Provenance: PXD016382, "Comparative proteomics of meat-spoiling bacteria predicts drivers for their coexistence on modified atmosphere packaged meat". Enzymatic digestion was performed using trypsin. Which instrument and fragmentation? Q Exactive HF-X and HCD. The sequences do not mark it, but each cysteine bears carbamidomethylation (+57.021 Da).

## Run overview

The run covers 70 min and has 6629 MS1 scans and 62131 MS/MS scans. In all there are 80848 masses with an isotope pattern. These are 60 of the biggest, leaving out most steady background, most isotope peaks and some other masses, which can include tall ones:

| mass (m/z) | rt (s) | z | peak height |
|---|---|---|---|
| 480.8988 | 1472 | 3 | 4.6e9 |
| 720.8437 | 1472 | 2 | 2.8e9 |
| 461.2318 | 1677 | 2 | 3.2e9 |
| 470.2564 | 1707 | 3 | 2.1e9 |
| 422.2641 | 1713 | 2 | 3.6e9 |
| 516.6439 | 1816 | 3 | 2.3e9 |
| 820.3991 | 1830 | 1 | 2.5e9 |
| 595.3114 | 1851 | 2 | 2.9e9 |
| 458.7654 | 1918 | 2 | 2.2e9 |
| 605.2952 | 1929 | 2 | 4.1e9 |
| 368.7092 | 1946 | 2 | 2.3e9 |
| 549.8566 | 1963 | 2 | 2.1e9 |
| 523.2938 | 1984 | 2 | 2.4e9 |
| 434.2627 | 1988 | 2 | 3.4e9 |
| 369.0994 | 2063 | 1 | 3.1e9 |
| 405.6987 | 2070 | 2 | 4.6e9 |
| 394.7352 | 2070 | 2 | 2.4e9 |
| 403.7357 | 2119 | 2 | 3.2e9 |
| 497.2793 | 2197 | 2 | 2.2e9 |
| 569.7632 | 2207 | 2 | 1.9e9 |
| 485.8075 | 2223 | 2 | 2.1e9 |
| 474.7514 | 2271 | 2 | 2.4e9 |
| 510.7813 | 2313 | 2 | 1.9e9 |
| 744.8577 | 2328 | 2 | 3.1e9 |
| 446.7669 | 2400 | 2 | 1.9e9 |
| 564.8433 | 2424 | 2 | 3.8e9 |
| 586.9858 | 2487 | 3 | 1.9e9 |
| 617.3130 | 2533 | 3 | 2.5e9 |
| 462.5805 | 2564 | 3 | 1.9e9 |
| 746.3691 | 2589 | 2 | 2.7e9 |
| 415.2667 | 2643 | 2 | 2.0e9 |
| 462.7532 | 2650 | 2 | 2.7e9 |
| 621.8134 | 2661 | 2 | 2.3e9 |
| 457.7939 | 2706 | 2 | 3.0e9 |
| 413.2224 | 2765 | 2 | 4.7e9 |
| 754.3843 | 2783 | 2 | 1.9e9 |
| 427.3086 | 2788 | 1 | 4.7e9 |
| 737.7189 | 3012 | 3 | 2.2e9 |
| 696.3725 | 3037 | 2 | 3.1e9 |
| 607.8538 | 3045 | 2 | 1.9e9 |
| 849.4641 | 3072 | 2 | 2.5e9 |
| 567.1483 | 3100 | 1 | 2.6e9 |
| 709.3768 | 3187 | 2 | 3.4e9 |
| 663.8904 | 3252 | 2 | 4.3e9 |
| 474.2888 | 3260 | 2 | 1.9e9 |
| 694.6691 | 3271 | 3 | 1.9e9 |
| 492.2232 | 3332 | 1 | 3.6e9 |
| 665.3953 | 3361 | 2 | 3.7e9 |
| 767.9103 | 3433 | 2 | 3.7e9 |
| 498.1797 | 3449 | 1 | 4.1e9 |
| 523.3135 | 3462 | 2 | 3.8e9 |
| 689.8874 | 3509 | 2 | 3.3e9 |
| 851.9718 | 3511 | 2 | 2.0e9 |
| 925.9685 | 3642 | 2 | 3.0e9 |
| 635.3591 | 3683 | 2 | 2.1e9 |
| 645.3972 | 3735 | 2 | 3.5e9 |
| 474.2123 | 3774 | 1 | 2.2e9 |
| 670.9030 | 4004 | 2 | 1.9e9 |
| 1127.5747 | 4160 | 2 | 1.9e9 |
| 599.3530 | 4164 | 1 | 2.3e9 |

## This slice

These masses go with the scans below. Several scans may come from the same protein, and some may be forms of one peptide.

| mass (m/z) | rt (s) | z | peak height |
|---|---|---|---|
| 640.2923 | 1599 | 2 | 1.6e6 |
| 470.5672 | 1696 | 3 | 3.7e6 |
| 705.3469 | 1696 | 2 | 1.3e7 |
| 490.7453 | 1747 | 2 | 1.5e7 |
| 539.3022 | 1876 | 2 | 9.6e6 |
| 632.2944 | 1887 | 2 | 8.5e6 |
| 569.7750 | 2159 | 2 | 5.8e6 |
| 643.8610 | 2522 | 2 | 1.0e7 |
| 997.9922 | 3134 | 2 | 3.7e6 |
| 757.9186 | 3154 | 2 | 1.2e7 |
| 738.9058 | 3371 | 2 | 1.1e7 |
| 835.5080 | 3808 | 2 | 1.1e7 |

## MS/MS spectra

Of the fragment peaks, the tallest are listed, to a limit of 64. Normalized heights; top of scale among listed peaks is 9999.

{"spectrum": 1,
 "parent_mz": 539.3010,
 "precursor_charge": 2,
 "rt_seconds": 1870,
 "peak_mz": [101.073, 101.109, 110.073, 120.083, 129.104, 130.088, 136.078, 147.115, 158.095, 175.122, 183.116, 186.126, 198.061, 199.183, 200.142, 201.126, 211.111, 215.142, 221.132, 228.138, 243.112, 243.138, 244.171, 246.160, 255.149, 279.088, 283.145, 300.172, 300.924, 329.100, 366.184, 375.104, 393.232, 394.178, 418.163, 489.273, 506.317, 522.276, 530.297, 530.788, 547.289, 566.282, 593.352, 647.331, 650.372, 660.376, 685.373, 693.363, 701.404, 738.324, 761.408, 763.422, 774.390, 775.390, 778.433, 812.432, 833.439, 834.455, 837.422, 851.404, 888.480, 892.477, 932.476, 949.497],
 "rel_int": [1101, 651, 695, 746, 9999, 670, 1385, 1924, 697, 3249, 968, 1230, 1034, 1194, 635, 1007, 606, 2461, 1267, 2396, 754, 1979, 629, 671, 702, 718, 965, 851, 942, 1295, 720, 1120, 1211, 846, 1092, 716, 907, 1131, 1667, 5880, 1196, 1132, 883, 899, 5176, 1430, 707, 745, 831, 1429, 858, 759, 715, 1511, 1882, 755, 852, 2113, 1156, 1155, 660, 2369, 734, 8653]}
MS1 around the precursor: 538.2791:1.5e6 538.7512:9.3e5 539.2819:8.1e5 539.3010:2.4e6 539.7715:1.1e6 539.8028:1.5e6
Top candidate: KGNQGSIFAR
Probability correct: 0.99
Ions assigned:
101.07: Q immonium
101.11: a1
120.08: F immonium
158.10: y1-NH3
175.12: y1
183.12: internal SI-H2O
186.13: b2
201.13: internal SI
243.11: internal NQ
246.16: y2
283.15: b3-NH3
300.17: b3
393.23: y3
506.32: y4
530.30: precursor-H2O++
530.79: precursor-NH3++
593.35: y5
650.37: y6
685.37: b7
761.41: y7-NH3
778.43: y7
892.48: y8
932.48: y9-NH3
949.50: y9

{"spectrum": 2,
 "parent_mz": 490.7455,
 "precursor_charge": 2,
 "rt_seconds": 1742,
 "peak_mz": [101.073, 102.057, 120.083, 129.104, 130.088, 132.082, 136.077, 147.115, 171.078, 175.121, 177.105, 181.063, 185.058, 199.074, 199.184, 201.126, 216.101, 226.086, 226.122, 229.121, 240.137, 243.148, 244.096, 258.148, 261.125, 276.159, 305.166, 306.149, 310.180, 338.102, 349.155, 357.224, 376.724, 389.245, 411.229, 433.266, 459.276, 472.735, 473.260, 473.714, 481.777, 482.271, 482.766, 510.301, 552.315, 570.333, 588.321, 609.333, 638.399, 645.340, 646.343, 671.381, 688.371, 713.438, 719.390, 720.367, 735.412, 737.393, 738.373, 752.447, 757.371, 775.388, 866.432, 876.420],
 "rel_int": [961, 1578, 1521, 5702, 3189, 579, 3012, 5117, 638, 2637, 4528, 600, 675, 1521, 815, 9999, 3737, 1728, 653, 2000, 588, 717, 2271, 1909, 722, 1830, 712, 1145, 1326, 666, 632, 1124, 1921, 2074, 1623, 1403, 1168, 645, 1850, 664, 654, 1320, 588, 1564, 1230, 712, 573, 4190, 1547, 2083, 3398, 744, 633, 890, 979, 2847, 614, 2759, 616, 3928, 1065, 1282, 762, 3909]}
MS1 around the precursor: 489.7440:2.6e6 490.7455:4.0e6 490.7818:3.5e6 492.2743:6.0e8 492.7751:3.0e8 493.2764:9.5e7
Top candidate: NEQGYLEK
Probability correct: 0.99
Ions assigned:
101.07: Q immonium
102.06: E immonium
129.10: y1-H2O
130.09: y1-NH3
136.08: Y immonium
147.12: y1
216.10: a2
226.09: b2-H2O
244.10: b2
258.15: y2-H2O
276.16: y2
305.17: y5++
349.16: internal QGY
389.25: y3
552.32: y4
609.33: y5
720.37: y6-NH3
737.39: y6
866.43: y7
Looks chimeric with: DLNKVTYK (2+, m/z 490.78): b2 229.12, y2 310.18, y3 411.23, y4 510.30, b5 570.33, y5 638.40, b6 671.38

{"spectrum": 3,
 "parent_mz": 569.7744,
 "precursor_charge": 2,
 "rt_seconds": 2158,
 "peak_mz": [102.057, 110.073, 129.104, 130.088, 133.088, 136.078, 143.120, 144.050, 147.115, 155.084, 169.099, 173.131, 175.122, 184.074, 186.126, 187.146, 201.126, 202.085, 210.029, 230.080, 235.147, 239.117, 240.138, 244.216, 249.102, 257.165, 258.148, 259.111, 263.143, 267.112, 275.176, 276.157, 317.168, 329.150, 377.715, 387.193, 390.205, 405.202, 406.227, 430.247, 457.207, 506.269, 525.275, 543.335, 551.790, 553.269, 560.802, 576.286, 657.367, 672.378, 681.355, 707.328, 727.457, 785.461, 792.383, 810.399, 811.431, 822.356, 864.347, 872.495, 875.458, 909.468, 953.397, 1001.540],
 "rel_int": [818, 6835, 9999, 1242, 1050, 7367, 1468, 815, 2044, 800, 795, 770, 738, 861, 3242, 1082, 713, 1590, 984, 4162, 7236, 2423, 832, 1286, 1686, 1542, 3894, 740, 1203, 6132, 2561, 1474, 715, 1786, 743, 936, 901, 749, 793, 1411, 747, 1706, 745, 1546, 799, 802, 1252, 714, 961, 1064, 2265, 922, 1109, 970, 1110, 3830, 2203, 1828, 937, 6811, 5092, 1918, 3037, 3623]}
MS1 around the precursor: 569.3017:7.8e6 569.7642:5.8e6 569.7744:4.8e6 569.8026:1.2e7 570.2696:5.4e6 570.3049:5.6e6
Top candidate: NDVELYEEK
Probability correct: 0.99
Ions assigned:
102.06: E immonium
129.10: y1-H2O
130.09: y1-NH3
136.08: Y immonium
147.12: y1
202.09: a2
230.08: b2
258.15: y2-H2O
276.16: y2
329.15: b3
387.19: y3-H2O
405.20: y3
553.27: b5-H2O
681.36: y5
792.38: y6-H2O
810.40: y6
909.47: y7
Looks chimeric with: HESLELPASR (2+, m/z 569.80): y1 175.12, b2 267.11, y4 430.25, y5 543.34, y6 672.38, y7 785.46, y8 872.50, y9 1001.54

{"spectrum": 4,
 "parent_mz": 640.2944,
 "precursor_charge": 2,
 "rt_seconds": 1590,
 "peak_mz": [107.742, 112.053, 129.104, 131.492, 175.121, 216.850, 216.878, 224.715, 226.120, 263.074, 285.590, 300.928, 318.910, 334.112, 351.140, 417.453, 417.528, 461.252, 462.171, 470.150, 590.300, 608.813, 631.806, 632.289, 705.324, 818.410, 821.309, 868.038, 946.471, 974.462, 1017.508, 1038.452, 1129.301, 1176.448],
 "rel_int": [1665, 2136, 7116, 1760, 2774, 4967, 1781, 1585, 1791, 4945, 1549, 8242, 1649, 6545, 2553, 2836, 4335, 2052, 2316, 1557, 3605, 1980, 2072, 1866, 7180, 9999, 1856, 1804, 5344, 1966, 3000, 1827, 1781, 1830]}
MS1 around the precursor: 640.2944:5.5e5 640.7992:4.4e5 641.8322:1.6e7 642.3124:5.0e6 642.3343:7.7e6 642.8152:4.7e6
Top candidate: M(ox)DAQLDESQAR
Probability correct: 0.99
Ions assigned:
175.12: y1
263.07: b2
334.11: b3
461.25: y4
462.17: b4
590.30: y5
705.32: y6
818.41: y7
946.47: y8
1017.51: y9

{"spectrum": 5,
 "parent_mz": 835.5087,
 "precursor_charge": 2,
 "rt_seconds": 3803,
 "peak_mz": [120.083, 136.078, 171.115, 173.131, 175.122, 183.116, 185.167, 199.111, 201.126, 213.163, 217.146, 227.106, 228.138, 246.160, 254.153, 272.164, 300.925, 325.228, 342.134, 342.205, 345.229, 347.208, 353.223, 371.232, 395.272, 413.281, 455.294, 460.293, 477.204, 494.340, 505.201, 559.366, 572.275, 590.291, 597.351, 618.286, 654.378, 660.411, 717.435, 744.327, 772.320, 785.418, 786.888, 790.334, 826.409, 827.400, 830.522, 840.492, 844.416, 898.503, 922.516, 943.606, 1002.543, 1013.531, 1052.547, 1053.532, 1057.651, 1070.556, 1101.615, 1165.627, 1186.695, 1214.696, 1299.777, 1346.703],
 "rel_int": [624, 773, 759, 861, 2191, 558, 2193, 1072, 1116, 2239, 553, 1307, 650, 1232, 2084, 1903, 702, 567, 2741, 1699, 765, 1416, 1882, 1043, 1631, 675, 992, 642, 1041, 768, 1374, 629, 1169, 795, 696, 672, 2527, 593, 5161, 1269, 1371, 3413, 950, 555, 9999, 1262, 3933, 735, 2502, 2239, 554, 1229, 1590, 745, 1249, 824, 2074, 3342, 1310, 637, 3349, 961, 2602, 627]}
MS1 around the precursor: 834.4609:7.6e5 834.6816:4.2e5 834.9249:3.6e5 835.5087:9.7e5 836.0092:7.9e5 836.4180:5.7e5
Top candidate: VATVIENLLGTTIVAR
Probability correct: 0.99
Ions assigned:
171.12: b2
175.12: y1
246.16: y2
254.15: b3-H2O
272.16: b3
342.21: internal VIE
345.23: y3
353.22: b4-H2O
371.23: b4
559.37: y5
660.41: y6
717.44: y7
830.52: y8
840.49: b8
943.61: y9
1057.65: y10
1186.70: y11
1299.78: y12

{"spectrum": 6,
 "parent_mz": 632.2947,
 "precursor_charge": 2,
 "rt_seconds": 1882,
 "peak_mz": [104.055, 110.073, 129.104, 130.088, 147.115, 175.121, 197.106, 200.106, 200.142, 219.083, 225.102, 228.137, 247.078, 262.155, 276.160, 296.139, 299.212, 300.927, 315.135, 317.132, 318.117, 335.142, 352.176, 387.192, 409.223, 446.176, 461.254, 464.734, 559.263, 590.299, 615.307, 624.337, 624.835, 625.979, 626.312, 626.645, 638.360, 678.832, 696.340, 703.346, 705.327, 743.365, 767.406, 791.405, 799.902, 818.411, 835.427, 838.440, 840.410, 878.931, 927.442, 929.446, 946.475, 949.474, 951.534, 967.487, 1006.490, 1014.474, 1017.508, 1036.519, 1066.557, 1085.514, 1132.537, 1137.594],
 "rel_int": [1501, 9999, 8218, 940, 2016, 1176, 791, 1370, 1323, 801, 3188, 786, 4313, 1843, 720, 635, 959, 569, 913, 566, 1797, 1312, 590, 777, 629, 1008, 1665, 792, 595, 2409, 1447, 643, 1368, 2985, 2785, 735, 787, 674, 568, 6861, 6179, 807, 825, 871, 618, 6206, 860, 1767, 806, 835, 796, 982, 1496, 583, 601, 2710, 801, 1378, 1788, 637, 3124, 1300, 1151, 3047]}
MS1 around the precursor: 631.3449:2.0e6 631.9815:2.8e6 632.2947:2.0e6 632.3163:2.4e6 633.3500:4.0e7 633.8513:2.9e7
Compared with scan 4, the neutral mass is about 16.00 Da lighter. The peaks in common include scan 4's y1, y4, y5, y6, y7, y8 and y9. Moved by the same mass: that scan's b2 to 247.08, b3 to 318.12, b4 to 446.18.
Top candidate: MDAQLDESQAR
Probability correct: 0.99
Ions assigned:
104.06: M immonium
175.12: y1
219.08: a2
247.08: b2
315.14: internal DAQ
318.12: b3
446.18: b4
461.25: y4
464.73: y8-H2O++
559.26: b5
590.30: y5
705.33: y6
818.41: y7
929.45: y8-NH3
946.48: y8
1017.51: y9
1132.54: y10

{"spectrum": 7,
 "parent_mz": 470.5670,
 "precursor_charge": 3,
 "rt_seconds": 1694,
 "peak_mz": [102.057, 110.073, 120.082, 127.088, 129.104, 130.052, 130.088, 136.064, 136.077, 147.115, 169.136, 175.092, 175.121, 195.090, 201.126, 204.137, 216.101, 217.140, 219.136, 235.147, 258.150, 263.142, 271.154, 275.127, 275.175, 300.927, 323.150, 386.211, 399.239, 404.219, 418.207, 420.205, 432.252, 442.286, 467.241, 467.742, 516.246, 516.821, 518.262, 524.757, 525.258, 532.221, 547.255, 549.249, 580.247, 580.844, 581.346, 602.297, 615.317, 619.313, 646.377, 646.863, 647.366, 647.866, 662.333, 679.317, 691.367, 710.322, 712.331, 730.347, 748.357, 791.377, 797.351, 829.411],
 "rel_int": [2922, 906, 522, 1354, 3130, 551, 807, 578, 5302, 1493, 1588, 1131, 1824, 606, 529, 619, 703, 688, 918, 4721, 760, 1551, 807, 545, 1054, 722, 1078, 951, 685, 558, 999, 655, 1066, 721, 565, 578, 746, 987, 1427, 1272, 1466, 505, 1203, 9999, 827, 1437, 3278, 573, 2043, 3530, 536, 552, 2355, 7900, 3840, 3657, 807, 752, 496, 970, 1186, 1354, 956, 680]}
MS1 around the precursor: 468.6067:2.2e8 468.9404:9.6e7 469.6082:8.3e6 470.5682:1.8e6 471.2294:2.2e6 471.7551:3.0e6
Top candidate: NRYDLETNEQK
Probability correct: 0.99
Ions assigned:
102.06: E immonium
129.10: y1-H2O
130.09: y1-NH3
136.08: Y immonium
147.12: y1
258.15: y2-NH3
271.15: b2
275.13: b4++
275.18: y2
386.21: y3-H2O
404.22: y3
518.26: y4
532.22: b4-NH3
549.25: b4
619.31: y5
662.33: b5
730.35: y6-H2O
748.36: y6
791.38: b6

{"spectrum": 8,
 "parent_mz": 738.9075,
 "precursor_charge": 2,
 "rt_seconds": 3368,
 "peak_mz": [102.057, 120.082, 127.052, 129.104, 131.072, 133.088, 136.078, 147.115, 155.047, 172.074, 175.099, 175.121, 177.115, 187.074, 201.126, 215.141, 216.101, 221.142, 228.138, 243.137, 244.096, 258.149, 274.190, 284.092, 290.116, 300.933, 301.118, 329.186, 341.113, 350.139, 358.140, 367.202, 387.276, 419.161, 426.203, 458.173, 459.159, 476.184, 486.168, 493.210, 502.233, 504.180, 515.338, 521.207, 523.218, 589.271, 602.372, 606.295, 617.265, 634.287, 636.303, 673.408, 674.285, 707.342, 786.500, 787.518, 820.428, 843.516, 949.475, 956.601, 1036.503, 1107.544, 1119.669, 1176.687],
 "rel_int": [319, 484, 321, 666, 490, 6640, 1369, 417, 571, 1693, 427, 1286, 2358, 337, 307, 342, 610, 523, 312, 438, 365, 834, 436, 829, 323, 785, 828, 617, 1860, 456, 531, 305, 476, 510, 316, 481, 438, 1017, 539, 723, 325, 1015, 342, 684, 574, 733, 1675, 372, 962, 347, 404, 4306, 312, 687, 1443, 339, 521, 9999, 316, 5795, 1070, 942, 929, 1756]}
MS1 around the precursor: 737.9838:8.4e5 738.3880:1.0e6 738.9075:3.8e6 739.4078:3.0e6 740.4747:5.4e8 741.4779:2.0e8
Top candidate: GNEGYLGIASQLVR
Probability correct: 0.98
Ions assigned:
102.06: E immonium
136.08: Y immonium
155.05: b2-NH3
172.07: b2
175.12: y1
187.07: internal EG
216.10: internal SQ
244.10: internal NE
274.19: y2
284.09: b3-NH3
301.12: b3
329.19: internal SQL
341.11: b4-NH3
350.14: internal EGY
358.14: b4
387.28: y3
493.21: a5
504.18: b5-NH3
515.34: y4
521.21: b5
602.37: y5
606.30: a6
617.27: b6-NH3
634.29: b6
673.41: y6
674.29: b7-NH3
786.50: y7
843.52: y8
956.60: y9
1119.67: y10
1176.69: y11
Looks chimeric with: SGLLASEIALGCMR (2+, m/z 739.38): b3 258.15, y4 523.22, y5 636.30, y6 707.34, y7 820.43, y8 949.48, y9 1036.50, y10 1107.54

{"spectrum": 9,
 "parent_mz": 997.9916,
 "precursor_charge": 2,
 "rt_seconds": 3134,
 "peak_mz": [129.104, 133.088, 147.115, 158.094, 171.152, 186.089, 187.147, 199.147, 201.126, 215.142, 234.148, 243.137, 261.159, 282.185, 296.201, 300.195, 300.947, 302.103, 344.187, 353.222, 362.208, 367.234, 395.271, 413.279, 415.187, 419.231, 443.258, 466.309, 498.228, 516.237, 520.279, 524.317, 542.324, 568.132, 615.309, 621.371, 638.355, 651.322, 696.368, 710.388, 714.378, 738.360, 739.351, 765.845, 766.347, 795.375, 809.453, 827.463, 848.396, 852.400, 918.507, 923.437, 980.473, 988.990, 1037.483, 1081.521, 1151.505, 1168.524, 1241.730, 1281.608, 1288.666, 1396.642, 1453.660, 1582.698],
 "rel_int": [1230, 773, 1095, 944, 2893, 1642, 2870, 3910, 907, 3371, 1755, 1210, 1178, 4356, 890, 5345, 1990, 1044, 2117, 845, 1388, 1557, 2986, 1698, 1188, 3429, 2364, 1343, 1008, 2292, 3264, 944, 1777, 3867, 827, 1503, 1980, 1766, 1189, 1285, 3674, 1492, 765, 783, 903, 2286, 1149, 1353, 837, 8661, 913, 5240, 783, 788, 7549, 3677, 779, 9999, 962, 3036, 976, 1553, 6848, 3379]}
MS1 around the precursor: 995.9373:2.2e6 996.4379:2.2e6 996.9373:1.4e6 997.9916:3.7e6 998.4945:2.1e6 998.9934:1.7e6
Top candidate: VVTLEGDIMNAGGSMTGGASK
Probability correct: 0.99
Ions assigned:
129.10: y1-H2O
147.12: y1
158.09: internal NA-CO
171.15: a2
186.09: internal NA
187.15: internal TL-CO
199.15: b2
201.13: internal VT
215.14: internal TL
234.15: y2
243.14: internal LE
282.19: b3-H2O
300.20: b3
302.10: internal EGD
344.19: internal TLE
362.21: y4
395.27: b4-H2O
413.28: b4
415.19: internal LEGD
419.23: y5
443.26: internal VTLE
520.28: y6
524.32: b5-H2O
542.32: b5
651.32: y7
696.37: b7-H2O
714.38: b7
738.36: y8
795.38: y9
809.45: b8-H2O
827.46: b8
848.40: y18++
852.40: y10
923.44: y11
988.99: precursor-H2O++
1037.48: y12
1151.51: y13-NH3
1168.52: y13
1281.61: y14
1396.64: y15
1453.66: y16
1582.70: y17

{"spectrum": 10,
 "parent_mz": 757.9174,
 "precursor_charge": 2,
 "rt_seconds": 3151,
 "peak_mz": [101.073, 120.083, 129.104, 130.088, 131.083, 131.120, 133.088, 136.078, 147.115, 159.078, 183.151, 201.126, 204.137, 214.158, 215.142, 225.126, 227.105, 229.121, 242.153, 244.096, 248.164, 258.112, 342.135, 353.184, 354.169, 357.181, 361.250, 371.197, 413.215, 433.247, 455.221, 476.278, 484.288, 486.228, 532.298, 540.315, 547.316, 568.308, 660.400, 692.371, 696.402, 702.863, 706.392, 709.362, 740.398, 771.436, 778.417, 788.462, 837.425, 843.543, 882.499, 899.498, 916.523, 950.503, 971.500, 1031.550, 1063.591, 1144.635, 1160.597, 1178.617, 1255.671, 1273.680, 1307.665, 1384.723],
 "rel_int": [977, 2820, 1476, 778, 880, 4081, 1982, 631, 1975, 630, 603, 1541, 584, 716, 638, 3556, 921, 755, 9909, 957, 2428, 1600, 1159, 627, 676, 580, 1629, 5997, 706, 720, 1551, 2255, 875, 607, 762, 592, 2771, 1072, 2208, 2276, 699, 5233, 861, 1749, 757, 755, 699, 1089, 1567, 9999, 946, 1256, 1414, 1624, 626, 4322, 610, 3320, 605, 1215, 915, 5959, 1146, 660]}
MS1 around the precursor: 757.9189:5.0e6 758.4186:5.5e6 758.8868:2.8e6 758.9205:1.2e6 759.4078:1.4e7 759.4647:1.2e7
Top candidate: IQELDQQLADLTK
Probability correct: 0.99
Ions assigned:
101.07: Q immonium
129.10: y1-H2O
130.09: y1-NH3
147.12: y1
201.13: internal LD-CO
214.16: a2
215.14: internal LT
225.13: b2-NH3
229.12: internal LD
242.15: b2
244.10: internal DQ
248.16: y2
258.11: internal QE
353.18: b3-H2O
354.17: b3-NH3
357.18: internal LDQ
361.25: y3
371.20: b3
476.28: y4
484.29: b4
486.23: internal QELD
547.32: y5
660.40: y6
692.37: y12-H2O++
709.36: b6-H2O
771.44: y7-NH3
788.46: y7
837.43: b7-H2O
899.50: y8-NH3
916.52: y8
950.50: b8-H2O
1031.55: y9
1144.64: y10
1255.67: y11-H2O
1273.68: y11
1384.72: y12-NH3

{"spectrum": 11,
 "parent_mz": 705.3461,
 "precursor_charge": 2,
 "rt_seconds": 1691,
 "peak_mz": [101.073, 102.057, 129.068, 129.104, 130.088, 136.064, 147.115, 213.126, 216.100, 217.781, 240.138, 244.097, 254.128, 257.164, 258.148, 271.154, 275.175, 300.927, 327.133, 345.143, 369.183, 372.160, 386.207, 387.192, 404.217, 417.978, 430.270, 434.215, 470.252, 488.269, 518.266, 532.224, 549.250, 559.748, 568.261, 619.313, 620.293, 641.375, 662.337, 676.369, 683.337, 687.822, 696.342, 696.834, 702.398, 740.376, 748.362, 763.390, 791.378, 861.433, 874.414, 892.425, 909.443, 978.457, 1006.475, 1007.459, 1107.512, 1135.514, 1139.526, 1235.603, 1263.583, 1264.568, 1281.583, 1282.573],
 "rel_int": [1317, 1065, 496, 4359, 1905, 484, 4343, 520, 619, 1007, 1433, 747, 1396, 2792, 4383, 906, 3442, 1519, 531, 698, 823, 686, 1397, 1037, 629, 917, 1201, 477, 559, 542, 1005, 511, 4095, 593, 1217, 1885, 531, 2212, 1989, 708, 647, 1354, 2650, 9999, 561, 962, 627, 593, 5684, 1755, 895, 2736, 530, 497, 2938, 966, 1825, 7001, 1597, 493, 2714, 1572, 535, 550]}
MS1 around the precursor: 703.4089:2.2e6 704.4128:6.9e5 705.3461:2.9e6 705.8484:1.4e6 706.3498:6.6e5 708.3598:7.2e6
Same neutral mass as scan 7, in a different charge state and at about the same time. Shared peaks include scan 7's b5, b6, y1, y2, y3, y4, y5 and y6.
Top candidate: NRYDLETNEQK
Probability correct: 0.99
Ions assigned:
101.07: Q immonium
102.06: E immonium
129.10: y1-H2O
130.09: y1-NH3
147.12: y1
216.10: internal TN
244.10: internal NE
254.13: b2-NH3
257.16: y2-H2O
258.15: y2-NH3
271.15: b2
275.18: y2
327.13: internal ETN-H2O
345.14: internal ETN
386.21: y3-H2O
387.19: y3-NH3
404.22: y3
434.22: b3
518.27: y4
532.22: b4-NH3
549.25: b4
559.75: b9-NH3++
568.26: b9++
619.31: y5
662.34: b5
696.34: precursor-H2O++
696.83: precursor-NH3++
748.36: y6
791.38: b6
861.43: y7
874.41: b7-H2O
892.43: b7
1006.48: b8
1107.51: a9
1135.51: b9
1139.53: y9
1263.58: b10

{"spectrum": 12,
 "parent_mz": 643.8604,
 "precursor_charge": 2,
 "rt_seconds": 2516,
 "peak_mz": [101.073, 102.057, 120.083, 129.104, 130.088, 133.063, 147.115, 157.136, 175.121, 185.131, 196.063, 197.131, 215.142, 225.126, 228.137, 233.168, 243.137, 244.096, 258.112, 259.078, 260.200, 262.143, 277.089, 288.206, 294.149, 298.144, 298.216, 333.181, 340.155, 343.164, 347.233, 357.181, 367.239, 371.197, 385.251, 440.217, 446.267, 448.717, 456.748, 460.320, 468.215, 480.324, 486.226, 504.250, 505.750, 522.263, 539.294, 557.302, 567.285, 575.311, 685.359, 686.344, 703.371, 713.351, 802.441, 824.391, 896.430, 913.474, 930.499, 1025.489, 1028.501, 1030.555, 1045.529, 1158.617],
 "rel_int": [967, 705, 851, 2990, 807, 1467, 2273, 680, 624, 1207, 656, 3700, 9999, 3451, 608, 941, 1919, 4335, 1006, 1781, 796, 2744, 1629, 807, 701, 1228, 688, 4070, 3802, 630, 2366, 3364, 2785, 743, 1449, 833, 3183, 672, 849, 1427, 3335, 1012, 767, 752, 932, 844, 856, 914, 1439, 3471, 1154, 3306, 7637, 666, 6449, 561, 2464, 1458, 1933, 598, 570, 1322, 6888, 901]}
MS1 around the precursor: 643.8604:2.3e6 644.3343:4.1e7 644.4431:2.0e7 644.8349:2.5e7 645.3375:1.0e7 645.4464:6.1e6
Top candidate: unassigned

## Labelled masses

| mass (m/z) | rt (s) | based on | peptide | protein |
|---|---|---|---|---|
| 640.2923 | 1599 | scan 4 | M(ox)DAQLDESQAR | smc |
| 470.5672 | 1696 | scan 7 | NRYDLETNEQK | smc |
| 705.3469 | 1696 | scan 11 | NRYDLETNEQK | smc |
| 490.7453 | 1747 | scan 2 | NEQGYLEK | smc |
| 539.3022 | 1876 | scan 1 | KGNQGSIFAR | smc |
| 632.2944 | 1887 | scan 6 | MDAQLDESQAR | smc |
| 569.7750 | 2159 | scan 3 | NDVELYEEK | smc |
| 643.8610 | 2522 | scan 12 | unknown | - |
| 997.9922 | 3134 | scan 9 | VVTLEGDIMNAGGSMTGGASK | smc |
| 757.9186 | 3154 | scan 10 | IQELDQQLADLTK | smc |
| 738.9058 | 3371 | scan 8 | GNEGYLGIASQLVR | smc |
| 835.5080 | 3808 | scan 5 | VATVIENLLGTTIVAR | smc |

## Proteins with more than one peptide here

- Scans 1, 2, 3, 4, 5, 6, 7, 8, 9, 10 and 11: 9 peptides of Chromosome partition protein Smc (smc, A0AAW9JV18). These scans cover residues 279-289, 332-344, 397-404, 465-475, 595-608, 613-628, 646-676 and 734-742 of its 1190 residues.